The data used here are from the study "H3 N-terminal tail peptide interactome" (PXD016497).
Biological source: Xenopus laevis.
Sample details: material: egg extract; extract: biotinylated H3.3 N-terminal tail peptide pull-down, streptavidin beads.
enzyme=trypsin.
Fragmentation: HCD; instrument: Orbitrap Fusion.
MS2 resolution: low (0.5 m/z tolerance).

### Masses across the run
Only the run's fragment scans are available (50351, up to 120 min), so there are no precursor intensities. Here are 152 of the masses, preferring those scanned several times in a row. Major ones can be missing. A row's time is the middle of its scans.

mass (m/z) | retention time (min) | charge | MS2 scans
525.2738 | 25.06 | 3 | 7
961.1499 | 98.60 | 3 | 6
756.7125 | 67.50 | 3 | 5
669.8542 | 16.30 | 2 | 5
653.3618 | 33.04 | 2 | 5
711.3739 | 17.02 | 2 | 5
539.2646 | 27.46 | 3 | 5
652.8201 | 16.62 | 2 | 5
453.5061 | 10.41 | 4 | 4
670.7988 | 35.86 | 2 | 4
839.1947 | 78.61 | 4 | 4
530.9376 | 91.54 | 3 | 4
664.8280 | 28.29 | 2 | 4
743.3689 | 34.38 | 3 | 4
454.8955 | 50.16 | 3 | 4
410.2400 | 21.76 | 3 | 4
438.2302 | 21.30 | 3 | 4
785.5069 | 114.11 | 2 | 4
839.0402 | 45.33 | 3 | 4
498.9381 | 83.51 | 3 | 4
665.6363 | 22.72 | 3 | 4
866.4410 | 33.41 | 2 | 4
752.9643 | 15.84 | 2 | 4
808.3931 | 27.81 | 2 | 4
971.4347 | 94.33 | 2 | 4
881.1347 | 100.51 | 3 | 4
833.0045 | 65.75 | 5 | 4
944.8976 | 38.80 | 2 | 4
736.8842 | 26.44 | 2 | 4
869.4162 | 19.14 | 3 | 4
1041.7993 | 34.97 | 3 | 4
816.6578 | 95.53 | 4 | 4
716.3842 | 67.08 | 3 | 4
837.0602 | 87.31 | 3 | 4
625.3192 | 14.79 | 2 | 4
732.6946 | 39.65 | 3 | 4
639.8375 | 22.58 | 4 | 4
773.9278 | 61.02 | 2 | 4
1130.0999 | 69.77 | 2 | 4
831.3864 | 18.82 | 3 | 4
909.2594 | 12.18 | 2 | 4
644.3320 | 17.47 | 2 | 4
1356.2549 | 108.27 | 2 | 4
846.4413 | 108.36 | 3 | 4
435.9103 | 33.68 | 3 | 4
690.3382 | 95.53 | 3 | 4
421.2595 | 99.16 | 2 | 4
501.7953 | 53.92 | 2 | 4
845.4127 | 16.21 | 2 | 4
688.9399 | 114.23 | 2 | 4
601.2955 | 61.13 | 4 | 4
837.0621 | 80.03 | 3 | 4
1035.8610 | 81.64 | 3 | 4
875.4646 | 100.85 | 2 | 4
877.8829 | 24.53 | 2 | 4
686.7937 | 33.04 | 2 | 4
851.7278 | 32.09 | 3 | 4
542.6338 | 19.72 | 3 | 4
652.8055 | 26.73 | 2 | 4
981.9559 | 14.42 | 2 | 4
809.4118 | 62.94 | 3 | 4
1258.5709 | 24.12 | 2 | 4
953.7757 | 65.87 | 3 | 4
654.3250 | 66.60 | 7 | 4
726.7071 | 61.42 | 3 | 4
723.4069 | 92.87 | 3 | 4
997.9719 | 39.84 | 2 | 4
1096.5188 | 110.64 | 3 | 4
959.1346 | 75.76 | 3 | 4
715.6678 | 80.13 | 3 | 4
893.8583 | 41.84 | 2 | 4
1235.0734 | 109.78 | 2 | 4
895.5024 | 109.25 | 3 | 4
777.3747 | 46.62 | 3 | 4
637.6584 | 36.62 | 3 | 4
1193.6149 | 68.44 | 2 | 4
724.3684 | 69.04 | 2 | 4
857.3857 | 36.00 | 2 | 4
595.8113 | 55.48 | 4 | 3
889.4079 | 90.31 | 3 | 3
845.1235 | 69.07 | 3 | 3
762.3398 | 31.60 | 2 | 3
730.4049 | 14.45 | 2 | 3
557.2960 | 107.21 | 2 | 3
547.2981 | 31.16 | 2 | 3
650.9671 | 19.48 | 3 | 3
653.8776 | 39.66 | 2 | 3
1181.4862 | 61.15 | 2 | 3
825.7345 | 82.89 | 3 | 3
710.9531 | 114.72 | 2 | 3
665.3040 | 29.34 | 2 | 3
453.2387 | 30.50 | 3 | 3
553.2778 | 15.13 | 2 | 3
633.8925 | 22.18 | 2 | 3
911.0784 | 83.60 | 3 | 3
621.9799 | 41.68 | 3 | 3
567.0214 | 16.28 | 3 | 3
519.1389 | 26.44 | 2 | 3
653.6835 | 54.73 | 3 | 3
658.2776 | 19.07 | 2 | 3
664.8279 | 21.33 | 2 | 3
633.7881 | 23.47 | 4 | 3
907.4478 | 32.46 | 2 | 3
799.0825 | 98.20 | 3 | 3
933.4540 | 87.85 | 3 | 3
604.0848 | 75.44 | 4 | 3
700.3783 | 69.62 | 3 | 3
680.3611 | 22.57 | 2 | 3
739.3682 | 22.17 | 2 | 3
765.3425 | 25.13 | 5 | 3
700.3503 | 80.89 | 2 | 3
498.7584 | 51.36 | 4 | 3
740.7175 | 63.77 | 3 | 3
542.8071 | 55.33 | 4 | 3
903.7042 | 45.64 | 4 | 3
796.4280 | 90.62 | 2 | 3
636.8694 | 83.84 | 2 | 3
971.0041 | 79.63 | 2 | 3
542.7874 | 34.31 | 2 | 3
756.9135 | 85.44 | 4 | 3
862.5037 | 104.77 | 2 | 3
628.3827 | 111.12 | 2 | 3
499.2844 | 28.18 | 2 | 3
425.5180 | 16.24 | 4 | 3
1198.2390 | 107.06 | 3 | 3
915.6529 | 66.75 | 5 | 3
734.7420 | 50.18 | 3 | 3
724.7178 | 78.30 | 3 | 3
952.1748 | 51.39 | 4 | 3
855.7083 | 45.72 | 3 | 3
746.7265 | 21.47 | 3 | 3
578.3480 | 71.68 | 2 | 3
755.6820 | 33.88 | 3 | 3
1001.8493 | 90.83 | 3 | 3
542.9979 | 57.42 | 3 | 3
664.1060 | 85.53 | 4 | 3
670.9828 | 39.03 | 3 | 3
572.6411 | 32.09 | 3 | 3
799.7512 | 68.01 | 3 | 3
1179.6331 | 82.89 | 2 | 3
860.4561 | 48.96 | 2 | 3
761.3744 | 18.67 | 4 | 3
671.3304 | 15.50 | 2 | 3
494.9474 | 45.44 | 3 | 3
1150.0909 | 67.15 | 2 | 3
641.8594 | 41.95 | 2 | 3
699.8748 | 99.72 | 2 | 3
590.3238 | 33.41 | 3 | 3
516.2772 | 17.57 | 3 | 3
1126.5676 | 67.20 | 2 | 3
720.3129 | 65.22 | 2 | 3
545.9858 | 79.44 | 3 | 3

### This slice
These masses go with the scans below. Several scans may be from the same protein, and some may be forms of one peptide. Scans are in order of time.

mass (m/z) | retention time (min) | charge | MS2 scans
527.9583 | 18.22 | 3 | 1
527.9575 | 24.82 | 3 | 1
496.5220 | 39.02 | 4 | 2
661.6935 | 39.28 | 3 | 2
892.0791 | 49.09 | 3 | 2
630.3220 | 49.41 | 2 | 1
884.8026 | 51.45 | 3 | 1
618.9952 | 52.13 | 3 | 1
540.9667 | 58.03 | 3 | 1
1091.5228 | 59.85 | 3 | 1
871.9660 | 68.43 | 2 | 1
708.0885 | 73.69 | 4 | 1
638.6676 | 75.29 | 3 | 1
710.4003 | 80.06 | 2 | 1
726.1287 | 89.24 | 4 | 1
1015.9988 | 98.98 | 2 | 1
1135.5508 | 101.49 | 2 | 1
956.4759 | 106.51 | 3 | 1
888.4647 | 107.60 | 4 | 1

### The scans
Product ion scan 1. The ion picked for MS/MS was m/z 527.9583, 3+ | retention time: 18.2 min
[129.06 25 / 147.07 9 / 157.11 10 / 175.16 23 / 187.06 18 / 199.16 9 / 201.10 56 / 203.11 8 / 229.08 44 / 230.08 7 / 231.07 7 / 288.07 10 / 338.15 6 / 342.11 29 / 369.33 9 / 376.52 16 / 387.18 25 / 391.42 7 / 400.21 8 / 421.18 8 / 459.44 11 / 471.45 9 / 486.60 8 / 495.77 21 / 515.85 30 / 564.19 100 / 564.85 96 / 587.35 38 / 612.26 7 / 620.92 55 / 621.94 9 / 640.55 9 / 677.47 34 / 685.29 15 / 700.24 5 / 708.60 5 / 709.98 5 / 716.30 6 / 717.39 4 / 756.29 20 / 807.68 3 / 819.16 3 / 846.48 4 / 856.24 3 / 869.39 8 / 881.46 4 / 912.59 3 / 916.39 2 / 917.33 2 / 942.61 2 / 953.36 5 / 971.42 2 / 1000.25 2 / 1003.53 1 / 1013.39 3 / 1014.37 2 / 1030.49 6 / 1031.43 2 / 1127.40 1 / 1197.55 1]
Candidate: DLLLPPSEEEKRR, secure, 99%
Source protein: a variant or close relative of Small ribosomal subunit protein eS27 (rps27, P47904)
Assigned peaks:
  157.11 y1-H2O
  175.16 y1
  201.10 a2
  229.08 b2
  342.11 b3
  376.52 y9^3
  459.44 y3
  515.85 y8^2
  564.19 y9^2
  620.92 y10^2
  677.47 y11^2
  846.48 y6
  916.39 y7-NH3
  1030.49 y8
  1031.43 y8+i

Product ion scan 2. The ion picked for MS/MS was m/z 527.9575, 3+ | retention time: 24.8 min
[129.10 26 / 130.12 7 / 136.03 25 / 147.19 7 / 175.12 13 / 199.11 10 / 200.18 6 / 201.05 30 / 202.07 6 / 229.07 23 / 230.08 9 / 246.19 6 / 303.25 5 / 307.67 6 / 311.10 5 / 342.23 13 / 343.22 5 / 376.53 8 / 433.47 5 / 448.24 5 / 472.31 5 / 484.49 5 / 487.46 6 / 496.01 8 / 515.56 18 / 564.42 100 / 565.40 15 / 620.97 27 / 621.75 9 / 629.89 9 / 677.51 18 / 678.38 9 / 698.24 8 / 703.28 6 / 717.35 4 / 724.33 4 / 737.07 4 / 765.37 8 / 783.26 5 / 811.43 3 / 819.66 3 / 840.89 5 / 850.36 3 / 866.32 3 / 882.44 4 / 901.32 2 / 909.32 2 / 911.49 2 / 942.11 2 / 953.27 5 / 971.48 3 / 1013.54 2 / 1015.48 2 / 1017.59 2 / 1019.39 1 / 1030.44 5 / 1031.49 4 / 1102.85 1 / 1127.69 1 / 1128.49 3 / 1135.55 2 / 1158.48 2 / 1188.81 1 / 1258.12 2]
The same precursor as scan 1, but 7 min later. Recurring here: that scan's b3, y1, y8, y8^2, y9^2, y9^3, y10^2 and y11^2.
Candidate: DLLLPPSEEEKRR, secure, 99%
Source protein: a variant or close relative of Small ribosomal subunit protein eS27 (rps27, P47904)
Assigned peaks:
  175.12 y1
  201.05 a2
  229.07 b2
  342.23 b3
  376.53 y9^3
  433.47 b8^2
  515.56 y8^2
  564.42 y9^2
  620.97 y10^2
  677.51 y11^2
  717.35 y5
  1030.44 y8
  1031.49 y8+i
  1127.69 y9

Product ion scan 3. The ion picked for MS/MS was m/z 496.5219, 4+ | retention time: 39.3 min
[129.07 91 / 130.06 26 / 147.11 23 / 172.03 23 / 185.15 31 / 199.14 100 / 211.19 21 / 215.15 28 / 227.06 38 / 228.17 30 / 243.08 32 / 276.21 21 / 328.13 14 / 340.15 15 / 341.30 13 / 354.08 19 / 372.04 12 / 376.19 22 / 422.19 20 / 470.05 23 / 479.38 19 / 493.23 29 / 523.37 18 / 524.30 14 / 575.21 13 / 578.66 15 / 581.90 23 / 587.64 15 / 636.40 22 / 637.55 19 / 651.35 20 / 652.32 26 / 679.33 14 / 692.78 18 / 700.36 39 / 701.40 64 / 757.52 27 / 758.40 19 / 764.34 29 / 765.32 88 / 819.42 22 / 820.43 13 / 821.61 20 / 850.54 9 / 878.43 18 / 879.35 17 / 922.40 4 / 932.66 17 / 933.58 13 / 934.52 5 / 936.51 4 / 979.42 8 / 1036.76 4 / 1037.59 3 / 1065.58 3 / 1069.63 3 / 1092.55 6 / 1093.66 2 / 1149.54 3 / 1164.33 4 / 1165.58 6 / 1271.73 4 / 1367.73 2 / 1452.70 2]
Candidate: VQGGGALEDSHLVAGVAFKK, secure, 99%
Source protein: T-complex protein 1 subunit eta (LOC495278, Q7ZYP8)
Assigned peaks:
  129.07 y1-H2O
  147.11 y1
  422.19 y3
  470.05 b6
  493.23 y4
  575.21 y5-NH3
  578.66 y11^2
  636.40 y12^2
  757.52 y14^2
  819.42 y8
  820.43 y8+i
  821.61 y16^2
  878.43 y18^2
  932.66 y9
  933.58 y9+i
  1069.63 y10
  1271.73 y12

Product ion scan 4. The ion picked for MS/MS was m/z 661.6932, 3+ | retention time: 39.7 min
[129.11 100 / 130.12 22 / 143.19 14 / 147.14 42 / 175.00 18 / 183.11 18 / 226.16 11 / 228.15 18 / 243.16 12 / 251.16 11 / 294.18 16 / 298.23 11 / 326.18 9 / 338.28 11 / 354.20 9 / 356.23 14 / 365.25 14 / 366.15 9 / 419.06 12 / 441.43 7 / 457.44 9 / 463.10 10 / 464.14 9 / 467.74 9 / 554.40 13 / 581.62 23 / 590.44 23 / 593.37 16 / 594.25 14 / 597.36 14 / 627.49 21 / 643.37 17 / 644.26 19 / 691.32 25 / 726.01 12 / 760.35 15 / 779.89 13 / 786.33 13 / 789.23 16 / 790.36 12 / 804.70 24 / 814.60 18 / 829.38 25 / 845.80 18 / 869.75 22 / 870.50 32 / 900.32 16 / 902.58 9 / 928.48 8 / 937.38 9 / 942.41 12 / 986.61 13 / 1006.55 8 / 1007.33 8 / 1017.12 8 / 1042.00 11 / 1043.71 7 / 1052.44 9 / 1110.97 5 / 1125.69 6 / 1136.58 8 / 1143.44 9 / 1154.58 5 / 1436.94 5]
Candidate: KVQGGGALEDSHLVAGVAFK, secure, 99%
Source protein: T-complex protein 1 subunit eta (LOC495278, Q7ZYP8)
Assigned peaks:
  129.11 y1-H2O
  147.14 y1
  183.11 y3^2
  228.15 b2
  294.18 y2
  356.23 b3
  365.25 y3
  590.44 b12^2
  691.32 y7
  760.35 b16^2
  814.60 y17^2
  845.80 b18^2
  928.48 y19^2
  1125.69 y11-H2O

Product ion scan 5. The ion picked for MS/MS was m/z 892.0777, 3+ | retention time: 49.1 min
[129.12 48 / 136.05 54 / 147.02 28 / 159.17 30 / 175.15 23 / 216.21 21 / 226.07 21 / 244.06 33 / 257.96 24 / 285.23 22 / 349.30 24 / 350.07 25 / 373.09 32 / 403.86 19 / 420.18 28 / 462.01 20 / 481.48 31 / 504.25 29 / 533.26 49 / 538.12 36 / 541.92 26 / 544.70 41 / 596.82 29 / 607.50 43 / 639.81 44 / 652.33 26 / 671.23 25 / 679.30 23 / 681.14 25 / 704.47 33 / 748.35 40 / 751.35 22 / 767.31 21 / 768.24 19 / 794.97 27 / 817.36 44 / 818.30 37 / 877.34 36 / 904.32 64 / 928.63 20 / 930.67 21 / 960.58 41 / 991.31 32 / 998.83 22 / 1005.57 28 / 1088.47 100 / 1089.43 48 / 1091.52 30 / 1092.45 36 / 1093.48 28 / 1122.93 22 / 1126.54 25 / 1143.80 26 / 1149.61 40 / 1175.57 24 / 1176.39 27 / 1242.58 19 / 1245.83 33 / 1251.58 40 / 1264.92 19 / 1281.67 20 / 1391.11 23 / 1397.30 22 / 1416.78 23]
Candidate: SVNQLHPMENMDEGSTSGNLLASSR, secure, 99%
Source protein: DNA helicase (LOC733229, Q52KD5)
Assigned peaks:
  175.15 y1 or y3^2
  244.06 y2-H2O
  420.18 y4
  533.26 y5
  639.81 y13^2
  679.30 b6
  748.35 a7
  817.36 y8
  904.32 y9
  998.83 y19^2
  1005.57 y10
  1092.45 y11
  1093.48 y11+i
  1149.61 y12

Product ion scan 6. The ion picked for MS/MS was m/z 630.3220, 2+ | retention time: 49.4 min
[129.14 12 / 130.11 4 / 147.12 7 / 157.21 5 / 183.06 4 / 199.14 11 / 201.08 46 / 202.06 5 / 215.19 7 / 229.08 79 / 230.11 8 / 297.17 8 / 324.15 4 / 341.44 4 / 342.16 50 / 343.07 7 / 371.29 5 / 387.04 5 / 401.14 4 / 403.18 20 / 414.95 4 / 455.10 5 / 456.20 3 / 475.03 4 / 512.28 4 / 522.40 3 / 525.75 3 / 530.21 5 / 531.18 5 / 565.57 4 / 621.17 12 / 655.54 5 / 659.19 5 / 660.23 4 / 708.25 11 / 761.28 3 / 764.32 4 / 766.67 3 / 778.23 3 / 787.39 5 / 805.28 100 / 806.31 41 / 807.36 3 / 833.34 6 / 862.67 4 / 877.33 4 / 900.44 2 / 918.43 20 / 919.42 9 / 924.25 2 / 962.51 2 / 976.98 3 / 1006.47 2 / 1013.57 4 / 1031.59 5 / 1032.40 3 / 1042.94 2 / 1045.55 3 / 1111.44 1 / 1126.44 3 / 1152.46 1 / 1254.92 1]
Candidate: DLLLPSSEEEK, secure, 99%
Source protein: a variant or close relative of Small ribosomal subunit protein eS27 (rps27, P47904)
Assigned peaks:
  129.14 y1-H2O
  147.12 y1
  201.08 a2
  229.08 b2
  324.15 b3-H2O
  342.16 b3
  403.18 y7^2
  455.10 b4
  621.17 y5
  708.25 y6
  787.39 y7-H2O
  805.28 y7
  806.31 y7+i
  900.44 y8-H2O
  918.43 y8
  919.42 y8+i
  1013.57 y9-H2O
  1031.59 y9
  1032.40 y9+i

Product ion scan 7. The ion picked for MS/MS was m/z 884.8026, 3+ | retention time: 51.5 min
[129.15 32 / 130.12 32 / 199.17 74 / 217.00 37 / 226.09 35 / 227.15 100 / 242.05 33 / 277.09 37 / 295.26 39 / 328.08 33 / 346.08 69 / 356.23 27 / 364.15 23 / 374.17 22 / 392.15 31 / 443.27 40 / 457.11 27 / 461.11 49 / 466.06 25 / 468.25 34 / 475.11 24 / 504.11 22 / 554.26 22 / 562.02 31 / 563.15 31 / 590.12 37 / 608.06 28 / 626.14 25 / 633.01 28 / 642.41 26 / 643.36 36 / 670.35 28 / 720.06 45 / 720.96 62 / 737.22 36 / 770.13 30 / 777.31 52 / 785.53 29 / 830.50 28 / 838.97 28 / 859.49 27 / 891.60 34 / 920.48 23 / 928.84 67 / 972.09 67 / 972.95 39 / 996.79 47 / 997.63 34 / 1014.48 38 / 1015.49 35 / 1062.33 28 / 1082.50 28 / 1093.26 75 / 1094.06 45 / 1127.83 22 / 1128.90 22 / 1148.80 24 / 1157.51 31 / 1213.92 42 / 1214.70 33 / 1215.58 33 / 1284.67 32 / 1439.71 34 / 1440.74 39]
Candidate: LLLQNQSSTNNPGASIALARPNMNK, secure, 99%
Source protein: SOSS complex subunit C (inip, Q8AVV6)
Assigned peaks:
  129.15 y1-H2O
  199.17 a2
  227.15 b2
  374.17 y3-H2O
  392.15 y3
  468.25 b4
  554.26 a5
  608.06 y11^2
  642.41 y19-H2O^3
  643.36 y12^2
  720.06 b14^2
  777.31 y15^2
  830.50 y7
  928.84 y18^2
  972.09 y19^2
  1014.48 y9
  1082.50 b10-NH3
  1093.26 y21^2
  1127.83 y10
  1157.51 y22^2
  1213.92 y23^2
  1439.71 y14

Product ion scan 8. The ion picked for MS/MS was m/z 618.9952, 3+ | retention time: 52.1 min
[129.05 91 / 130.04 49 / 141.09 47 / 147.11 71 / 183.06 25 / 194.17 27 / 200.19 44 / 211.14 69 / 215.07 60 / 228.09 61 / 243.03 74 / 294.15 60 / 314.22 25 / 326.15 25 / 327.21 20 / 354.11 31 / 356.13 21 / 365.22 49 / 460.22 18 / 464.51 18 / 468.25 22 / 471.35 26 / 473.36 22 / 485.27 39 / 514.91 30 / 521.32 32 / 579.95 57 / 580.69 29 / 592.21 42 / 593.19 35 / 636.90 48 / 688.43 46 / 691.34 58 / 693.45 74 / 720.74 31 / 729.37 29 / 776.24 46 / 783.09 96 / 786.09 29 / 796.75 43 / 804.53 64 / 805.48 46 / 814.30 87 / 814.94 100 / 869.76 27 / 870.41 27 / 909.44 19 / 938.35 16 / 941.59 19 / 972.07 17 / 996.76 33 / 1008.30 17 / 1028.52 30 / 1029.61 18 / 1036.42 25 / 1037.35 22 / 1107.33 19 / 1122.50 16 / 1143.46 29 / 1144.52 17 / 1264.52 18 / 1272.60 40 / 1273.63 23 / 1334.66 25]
Relative to scan 4, this peptide measures about 128.09 Da lighter. Shared peaks include that scan's y1, y2, y3, y3^2, y7 and y17^2. Shifted by that mass: scan 4's b3 to 228.09 (b2 here).
Candidate: VQGGGALEDSHLVAGVAFK, secure, 99%
Source protein: T-complex protein 1 subunit eta (LOC495278, Q7ZYP8)
Assigned peaks:
  129.05 y1-H2O
  147.11 y1
  183.06 y3^2
  200.19 a2 or b5^2
  228.09 b2
  294.15 y2
  365.22 y3
  471.35 y9^2
  514.91 y10^2
  521.32 y5
  592.21 y6
  636.90 y12^2
  691.34 y7
  693.45 y13^2
  729.37 y14^2
  786.09 y16^2
  804.53 y8
  814.30 y17^2
  941.59 y9
  1028.52 y10
  1029.61 y10+i
  1143.46 y11
  1144.52 y11+i
  1272.60 y12
  1273.63 y12+i
  1334.66 b14

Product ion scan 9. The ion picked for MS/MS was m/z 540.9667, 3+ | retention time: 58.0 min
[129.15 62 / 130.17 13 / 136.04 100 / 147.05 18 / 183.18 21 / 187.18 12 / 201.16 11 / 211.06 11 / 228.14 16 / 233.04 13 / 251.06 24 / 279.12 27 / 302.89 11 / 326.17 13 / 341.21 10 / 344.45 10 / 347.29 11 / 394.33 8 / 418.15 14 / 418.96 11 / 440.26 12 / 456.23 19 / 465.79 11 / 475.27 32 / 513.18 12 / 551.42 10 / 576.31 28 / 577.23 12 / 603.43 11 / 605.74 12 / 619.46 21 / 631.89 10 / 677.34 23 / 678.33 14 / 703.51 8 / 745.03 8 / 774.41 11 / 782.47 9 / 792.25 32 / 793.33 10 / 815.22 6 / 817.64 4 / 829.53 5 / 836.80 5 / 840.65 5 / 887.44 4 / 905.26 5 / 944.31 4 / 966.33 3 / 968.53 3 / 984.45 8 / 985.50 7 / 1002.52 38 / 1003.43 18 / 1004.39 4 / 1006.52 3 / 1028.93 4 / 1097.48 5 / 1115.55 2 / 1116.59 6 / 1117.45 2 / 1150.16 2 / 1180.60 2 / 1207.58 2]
Candidate: YDVKLPLDTTGASLK, secure, 99%
Source protein: Ubiquitin-like domain-containing protein (XELAEV_18045382mg, A0A974H478)
Assigned peaks:
  129.15 y1-H2O
  136.04 imm Y
  147.05 y1
  251.06 a2
  279.12 b2
  347.29 y3
  418.15 y4
  475.27 y5
  576.31 y6
  577.23 y6+i
  619.46 b5
  677.34 y7
  774.41 y8-H2O
  792.25 y8
  793.33 y8+i
  829.53 b7
  887.44 y9-H2O
  984.45 y10-H2O
  1002.52 y10
  1003.43 y10+i
  1115.55 y11

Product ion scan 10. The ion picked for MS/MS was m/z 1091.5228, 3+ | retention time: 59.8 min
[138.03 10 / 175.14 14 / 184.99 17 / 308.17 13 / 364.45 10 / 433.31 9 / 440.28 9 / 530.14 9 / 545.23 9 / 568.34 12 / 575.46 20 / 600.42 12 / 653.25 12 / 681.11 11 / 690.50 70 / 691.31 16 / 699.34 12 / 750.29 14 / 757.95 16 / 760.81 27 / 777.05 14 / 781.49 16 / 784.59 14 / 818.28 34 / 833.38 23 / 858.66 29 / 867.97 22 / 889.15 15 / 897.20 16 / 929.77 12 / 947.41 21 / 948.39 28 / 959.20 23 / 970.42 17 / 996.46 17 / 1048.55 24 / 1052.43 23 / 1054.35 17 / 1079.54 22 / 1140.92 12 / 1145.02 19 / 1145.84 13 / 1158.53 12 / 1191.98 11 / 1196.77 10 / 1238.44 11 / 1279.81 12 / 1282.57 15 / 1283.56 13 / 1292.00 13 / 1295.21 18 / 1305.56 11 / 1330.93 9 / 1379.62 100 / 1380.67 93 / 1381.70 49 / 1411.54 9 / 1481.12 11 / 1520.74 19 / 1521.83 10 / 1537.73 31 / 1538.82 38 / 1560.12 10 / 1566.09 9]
Candidate: KENTLGNTTEESSELTGTPSFTEGADISTVR at M+1, secure, 98%
Source protein: DNA-(apurinic or apyrimidinic site) endonuclease 2 (apex2.L, Q6DDT4)
Assigned peaks:
  175.14 y1
  568.34 b5-H2O
  575.46 y5
  690.50 y6
  691.31 y6+i
  818.28 y8
  947.41 y9
  1048.55 y10
  1282.57 y12
  1283.56 y12+i
  1292.00 b25^2
  1379.62 y13
  1380.67 y13+i
  1520.74 b14
  1521.83 b14+i
  1537.73 y15

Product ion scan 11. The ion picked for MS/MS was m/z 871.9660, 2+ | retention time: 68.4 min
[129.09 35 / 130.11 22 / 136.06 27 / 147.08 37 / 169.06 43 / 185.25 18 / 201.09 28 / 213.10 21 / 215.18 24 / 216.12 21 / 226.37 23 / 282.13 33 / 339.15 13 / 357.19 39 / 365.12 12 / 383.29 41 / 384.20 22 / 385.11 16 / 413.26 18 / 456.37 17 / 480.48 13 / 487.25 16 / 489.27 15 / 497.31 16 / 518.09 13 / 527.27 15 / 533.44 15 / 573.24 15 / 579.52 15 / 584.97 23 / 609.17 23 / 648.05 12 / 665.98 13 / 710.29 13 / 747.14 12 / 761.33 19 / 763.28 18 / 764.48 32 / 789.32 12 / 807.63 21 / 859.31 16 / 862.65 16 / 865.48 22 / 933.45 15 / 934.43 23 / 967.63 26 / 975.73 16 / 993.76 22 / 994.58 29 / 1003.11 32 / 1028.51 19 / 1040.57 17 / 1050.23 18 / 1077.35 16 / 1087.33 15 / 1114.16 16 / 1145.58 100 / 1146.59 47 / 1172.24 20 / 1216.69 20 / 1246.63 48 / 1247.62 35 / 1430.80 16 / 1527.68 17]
Candidate: NTPAITPDATTGFVPIK, secure, 99%
Source protein: Coxsackievirus and adenovirus receptor homolog isoform X1 (cxadr.L, A0A1L8HCY3)
Assigned peaks:
  129.09 y1-H2O
  147.08 y1
  216.12 b2
  339.15 y3-H2O
  357.19 y3
  384.20 b4
  456.37 y4
  497.31 b5
  573.24 y11^2
  761.33 y7
  764.48 y15^2
  933.45 y9
  1145.58 y11
  1146.59 y11+i
  1246.63 y12
  1247.62 y12+i
  1430.80 y14
  1527.68 y15

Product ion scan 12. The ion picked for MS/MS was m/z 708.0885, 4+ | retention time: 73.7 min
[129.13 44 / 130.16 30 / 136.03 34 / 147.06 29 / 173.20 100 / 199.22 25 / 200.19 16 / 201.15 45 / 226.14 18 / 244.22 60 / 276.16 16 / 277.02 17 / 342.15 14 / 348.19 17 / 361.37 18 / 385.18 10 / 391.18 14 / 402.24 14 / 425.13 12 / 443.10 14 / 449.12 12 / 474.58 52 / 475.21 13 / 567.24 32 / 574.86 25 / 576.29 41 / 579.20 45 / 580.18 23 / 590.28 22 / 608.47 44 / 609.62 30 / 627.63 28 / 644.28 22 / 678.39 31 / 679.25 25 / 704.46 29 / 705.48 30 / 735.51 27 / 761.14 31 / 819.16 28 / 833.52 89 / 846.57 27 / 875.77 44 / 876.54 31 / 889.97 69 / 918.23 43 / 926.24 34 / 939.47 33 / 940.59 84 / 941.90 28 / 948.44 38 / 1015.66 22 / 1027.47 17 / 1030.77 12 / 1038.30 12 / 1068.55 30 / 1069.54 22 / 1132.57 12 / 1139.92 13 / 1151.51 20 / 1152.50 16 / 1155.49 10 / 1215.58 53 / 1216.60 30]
Candidate: GAEMVAKTYQDYAVSTVPVSGDM[Dioxidation]HLK, outside chance, 35%
Source protein: Dimethylarginine dimethylaminohydrolase 2 L homeolog (ddah2.L, Q66IV9), if the peptide is right
Assigned peaks:
  129.13 b2
  136.03 imm Y
  147.06 y1
  199.22 y3^2
  608.47 y11^2
  819.16 y7
  875.77 y16^2
  918.23 y8
  1015.66 y9
  1215.58 y11
  1216.60 y11+i

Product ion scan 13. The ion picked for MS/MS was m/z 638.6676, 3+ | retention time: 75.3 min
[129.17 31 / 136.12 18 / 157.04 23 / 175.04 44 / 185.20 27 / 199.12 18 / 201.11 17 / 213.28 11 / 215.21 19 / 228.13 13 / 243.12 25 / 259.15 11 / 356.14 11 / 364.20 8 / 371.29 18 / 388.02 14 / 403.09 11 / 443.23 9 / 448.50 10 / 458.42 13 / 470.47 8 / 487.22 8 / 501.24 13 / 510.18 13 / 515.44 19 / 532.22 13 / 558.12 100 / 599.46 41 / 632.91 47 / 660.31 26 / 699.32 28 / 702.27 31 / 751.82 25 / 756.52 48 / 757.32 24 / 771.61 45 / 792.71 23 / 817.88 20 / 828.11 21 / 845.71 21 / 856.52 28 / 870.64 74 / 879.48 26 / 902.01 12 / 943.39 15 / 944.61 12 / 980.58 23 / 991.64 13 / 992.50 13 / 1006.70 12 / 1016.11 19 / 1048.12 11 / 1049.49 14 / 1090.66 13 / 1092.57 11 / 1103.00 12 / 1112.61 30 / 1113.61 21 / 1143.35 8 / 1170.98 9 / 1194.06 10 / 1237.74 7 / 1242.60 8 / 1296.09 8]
Candidate: no reliable match

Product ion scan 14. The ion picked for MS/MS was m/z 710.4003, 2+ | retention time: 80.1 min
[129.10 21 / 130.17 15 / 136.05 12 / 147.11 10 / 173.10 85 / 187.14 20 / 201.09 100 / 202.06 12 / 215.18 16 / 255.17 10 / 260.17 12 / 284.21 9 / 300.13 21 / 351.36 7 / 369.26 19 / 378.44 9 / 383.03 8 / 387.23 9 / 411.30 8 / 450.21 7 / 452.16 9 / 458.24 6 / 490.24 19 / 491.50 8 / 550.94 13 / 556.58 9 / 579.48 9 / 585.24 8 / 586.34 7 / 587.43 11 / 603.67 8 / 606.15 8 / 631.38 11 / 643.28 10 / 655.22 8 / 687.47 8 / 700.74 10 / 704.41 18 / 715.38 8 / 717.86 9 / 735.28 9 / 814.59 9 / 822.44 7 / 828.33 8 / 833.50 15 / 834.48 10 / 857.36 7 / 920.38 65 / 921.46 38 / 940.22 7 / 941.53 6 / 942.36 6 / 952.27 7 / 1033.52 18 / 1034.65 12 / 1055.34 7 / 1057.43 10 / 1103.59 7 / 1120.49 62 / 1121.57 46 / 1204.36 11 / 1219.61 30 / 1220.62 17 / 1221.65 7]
Candidate: SLVSLSETLTELK, secure, 99%
Source protein: LOC495502 protein (LOC495502, Q3B8L5)
Assigned peaks:
  129.10 y1-H2O
  147.11 y1
  173.10 a2
  201.09 b2
  260.17 y2
  300.13 b3
  369.26 b4-H2O
  387.23 b4
  490.24 y4
  585.24 y5-H2O
  587.43 b6
  704.41 y6
  833.50 y7
  834.48 y7+i
  920.38 y8
  921.46 y8+i
  1033.52 y9
  1034.65 y9+i
  1103.59 y10-NH3
  1120.49 y10
  1121.57 y10+i
  1219.61 y11
  1220.62 y11+i

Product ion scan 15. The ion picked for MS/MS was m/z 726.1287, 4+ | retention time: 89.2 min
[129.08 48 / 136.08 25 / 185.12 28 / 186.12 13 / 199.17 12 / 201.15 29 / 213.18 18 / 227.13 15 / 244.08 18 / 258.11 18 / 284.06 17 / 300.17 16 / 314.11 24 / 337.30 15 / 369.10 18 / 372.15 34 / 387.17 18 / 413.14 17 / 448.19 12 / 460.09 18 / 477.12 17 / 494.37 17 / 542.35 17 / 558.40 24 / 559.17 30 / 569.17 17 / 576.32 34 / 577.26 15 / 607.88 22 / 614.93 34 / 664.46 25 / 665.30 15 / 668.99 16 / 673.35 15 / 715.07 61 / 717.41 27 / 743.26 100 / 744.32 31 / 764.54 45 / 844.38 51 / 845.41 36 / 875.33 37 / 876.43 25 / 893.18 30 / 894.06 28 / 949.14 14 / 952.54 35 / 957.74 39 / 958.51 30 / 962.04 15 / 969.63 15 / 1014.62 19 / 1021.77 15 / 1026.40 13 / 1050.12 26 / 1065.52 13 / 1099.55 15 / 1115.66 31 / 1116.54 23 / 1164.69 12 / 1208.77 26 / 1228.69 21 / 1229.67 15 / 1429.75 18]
Candidate: QGQYVPMAIEEQVTVIYAGVRGHLDK, probable, 95%
Source protein: ATP synthase F(1) complex subunit alpha, mitochondrial (atp5f1a, P08428)
Assigned peaks:
  129.08 y1-H2O
  136.08 imm Y
  244.08 y2-H2O
  314.11 b3
  494.37 y4-H2O
  558.40 y10^2 or b5-H2O
  559.17 b5-NH3 or b10^2
  569.17 y5
  576.32 b5
  577.26 b5+i
  614.93 y11^2
  664.46 y12^2
  673.35 b6
  715.07 y13^2
  764.54 y14^2
  875.33 b8
  876.43 b8+i
  893.18 y16^2
  952.54 y9
  957.74 y17^2
  1099.55 b10-H2O
  1115.66 y10
  1116.54 y10+i
  1228.69 y11
  1229.67 y11+i

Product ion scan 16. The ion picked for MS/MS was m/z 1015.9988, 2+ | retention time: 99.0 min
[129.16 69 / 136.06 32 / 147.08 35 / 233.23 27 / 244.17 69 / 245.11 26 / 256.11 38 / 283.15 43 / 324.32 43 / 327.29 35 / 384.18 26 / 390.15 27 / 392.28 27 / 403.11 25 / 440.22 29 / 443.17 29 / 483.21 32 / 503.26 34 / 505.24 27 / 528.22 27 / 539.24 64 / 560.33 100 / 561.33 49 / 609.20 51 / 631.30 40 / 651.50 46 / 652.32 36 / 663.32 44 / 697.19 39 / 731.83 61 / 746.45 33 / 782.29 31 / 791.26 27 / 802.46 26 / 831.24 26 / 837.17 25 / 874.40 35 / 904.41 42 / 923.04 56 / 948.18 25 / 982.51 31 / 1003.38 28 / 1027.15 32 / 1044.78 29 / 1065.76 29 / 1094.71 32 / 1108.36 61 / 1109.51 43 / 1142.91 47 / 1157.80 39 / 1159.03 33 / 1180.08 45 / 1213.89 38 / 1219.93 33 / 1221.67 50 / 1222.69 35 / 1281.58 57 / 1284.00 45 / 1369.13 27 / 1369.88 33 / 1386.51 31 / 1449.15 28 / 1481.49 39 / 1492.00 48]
Candidate: FFTDWIISM[Oxidation]GASVPAASSK, probable, 90%
Source protein: STI1 domain-containing protein (XELAEV_18023555mg, A0A974D4C8)
Assigned peaks:
  129.16 y1-H2O
  147.08 y1
  392.28 y4
  560.33 y6
  561.33 y6+i
  697.19 b5
  746.45 y8
  874.40 y10
  1003.38 y11-H2O
  1108.36 y12
  1109.51 y12+i
  1221.67 y13
  1222.69 y13+i

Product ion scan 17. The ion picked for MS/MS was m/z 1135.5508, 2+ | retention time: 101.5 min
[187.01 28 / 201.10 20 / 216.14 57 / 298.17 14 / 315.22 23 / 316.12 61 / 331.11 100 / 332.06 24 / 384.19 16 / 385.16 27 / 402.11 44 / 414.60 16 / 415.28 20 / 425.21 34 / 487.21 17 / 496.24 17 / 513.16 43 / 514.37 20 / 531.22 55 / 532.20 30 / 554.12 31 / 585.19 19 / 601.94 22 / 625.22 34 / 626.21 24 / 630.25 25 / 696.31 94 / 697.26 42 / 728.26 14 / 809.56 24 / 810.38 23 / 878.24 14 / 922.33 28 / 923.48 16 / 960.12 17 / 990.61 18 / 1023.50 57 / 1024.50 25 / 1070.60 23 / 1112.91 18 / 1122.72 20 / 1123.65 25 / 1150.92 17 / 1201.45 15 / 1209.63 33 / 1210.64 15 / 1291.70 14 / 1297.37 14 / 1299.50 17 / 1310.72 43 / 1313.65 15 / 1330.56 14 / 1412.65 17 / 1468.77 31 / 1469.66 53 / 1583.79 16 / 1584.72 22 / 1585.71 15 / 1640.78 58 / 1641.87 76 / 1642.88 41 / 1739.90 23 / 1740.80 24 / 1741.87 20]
Candidate: SQDAEVGDGTTSVTLLAAEFMK, secure, 99%
Source protein: T-complex protein 1 subunit eta (LOC495278, Q7ZYP8)
Assigned peaks:
  216.14 b2
  331.11 b3
  384.19 b4-H2O
  385.16 b4-NH3
  402.11 b4
  425.21 y3
  513.16 b5-H2O
  531.22 b5
  554.12 y4
  625.22 y5
  630.25 b6
  696.31 y6
  697.26 y6+i
  809.56 y7
  1023.50 y9
  1024.50 y9+i
  1122.72 y10
  1209.63 y11
  1210.64 y11+i
  1310.72 y12
  1330.56 b14-H2O
  1468.77 y14
  1583.79 y15
  1640.78 y16
  1739.90 y17
  1740.80 y17+i

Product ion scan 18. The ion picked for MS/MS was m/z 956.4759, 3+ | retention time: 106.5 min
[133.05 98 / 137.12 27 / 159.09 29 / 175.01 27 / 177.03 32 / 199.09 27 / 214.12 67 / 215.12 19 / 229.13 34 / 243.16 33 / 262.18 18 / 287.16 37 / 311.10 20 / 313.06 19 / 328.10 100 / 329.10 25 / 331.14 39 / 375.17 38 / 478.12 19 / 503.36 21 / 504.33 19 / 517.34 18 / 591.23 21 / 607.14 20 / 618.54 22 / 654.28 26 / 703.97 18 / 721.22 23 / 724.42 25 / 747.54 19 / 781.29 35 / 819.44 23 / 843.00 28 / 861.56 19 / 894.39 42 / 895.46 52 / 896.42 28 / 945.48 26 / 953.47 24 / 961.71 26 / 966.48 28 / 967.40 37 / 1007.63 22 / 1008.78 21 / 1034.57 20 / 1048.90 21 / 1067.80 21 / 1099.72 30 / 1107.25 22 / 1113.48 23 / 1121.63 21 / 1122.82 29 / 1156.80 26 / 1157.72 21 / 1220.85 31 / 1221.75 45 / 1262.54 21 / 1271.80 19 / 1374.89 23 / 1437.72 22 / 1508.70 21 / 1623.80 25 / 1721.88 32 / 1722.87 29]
Candidate: VNNVEDYQAIVDAEWNILYDKLDK, secure, 99%
Source protein: T-complex protein 1 subunit eta (LOC495278, Q7ZYP8)
Assigned peaks:
  159.09 imm W
  214.12 b2
  262.18 y2
  311.10 b3-NH3
  328.10 b3
  375.17 y3
  503.36 y4
  517.34 b9^2
  654.28 y10^2 or b6-NH3
  781.29 y6
  861.56 y14^2
  894.39 y7
  953.47 y16^2
  1007.63 y8
  1121.63 y9
  1156.80 y19^2
  1220.85 y20^2
  1721.88 y14
  1722.87 y14+i

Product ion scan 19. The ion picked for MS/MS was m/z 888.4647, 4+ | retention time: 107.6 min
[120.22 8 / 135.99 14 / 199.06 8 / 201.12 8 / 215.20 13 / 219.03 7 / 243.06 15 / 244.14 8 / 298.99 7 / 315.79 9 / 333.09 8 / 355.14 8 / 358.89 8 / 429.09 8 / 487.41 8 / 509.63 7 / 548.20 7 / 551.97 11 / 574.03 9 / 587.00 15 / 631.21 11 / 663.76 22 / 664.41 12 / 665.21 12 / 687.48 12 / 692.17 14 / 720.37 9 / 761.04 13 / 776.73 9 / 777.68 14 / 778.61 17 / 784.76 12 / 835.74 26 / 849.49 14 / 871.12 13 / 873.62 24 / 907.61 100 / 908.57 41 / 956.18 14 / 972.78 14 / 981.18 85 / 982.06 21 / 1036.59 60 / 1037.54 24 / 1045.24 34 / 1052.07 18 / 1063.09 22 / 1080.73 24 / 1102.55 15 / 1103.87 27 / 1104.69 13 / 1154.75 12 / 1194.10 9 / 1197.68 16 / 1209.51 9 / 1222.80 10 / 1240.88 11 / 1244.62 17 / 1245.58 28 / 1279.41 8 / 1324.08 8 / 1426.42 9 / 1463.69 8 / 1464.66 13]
Candidate: LELAQYREVAAFAQFGSDLDAATQQLLNRGVR, probable, 90%
Source protein: ATP synthase F(1) complex subunit alpha, mitochondrial (atp5f1a, P08428)
Assigned peaks:
  120.22 imm F
  135.99 imm Y
  215.20 a2
  243.06 b2
  487.41 y4
  551.97 b9^2
  663.76 y12^2
  835.74 y15^2
  907.61 y17^2
  981.18 y18^2
  1045.24 y19^2
  1080.73 y20^2
  1102.55 b9
  1103.87 y30^3 or b20-H2O^2
  1244.62 b11

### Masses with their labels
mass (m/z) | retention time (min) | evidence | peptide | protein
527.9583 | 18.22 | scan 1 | DLLLPPSEEEKRR | a variant or close relative of rps27
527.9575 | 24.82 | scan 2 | DLLLPPSEEEKRR | a variant or close relative of rps27
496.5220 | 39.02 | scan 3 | VQGGGALEDSHLVAGVAFKK | T-complex protein 1 subunit eta (Q7ZYP8)
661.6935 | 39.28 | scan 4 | KVQGGGALEDSHLVAGVAFK | T-complex protein 1 subunit eta (Q7ZYP8)
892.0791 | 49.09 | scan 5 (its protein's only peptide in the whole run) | SVNQLHPMENMDEGSTSGNLLASSR | DNA helicase (Q52KD5) (rests on one peptide)
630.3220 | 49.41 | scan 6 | DLLLPSSEEEK | a variant or close relative of rps27
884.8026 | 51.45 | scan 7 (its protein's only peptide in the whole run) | LLLQNQSSTNNPGASIALARPNMNK | inip (rests on one peptide)
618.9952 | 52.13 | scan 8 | VQGGGALEDSHLVAGVAFK | T-complex protein 1 subunit eta (Q7ZYP8)
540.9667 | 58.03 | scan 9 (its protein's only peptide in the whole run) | YDVKLPLDTTGASLK | Ubiquitin-like domain-containing protein (A0A974H478) (rests on one peptide)
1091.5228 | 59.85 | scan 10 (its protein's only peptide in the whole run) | KENTLGNTTEESSELTGTPSFTEGADISTVR at M+1 | apex2.L (rests on one peptide)
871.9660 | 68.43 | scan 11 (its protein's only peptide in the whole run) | NTPAITPDATTGFVPIK | cxadr.L (rests on one peptide)
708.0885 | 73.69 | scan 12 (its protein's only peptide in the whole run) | GAEMVAKTYQDYAVSTVPVSGDM[Dioxidation]HLK (only a guess) | ddah2.L, if the peptide is right (rests on one peptide)
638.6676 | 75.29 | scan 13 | no label | -
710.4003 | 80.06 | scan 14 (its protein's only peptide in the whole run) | SLVSLSETLTELK | LOC495502 protein (Q3B8L5) (rests on one peptide)
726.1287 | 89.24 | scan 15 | QGQYVPMAIEEQVTVIYAGVRGHLDK | atp5f1a
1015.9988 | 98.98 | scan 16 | FFTDWIISM[Oxidation]GASVPAASSK | STI1 domain-containing protein (A0A974D4C8)
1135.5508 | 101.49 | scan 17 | SQDAEVGDGTTSVTLLAAEFMK | T-complex protein 1 subunit eta (Q7ZYP8)
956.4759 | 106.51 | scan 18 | VNNVEDYQAIVDAEWNILYDKLDK | T-complex protein 1 subunit eta (Q7ZYP8)
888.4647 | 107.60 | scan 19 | LELAQYREVAAFAQFGSDLDAATQQLLNRGVR | atp5f1a

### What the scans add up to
- Scans 1, 2 and 6: 2 peptides of Small ribosomal subunit protein eS27 (rps27, P47904) or of its close relatives.
- Scans 3, 4, 8, 17 and 18: 5 peptides of T-complex protein 1 subunit eta (LOC495278, Q7ZYP8). These scans cover residues 103-124, 217-237 and 276-299 of its 561 residues.
- Scans 15 and 19: 2 peptides of ATP synthase F(1) complex subunit alpha, mitochondrial (atp5f1a, P08428). These scans cover residues 427-458 and 465-490 of its 545 residues.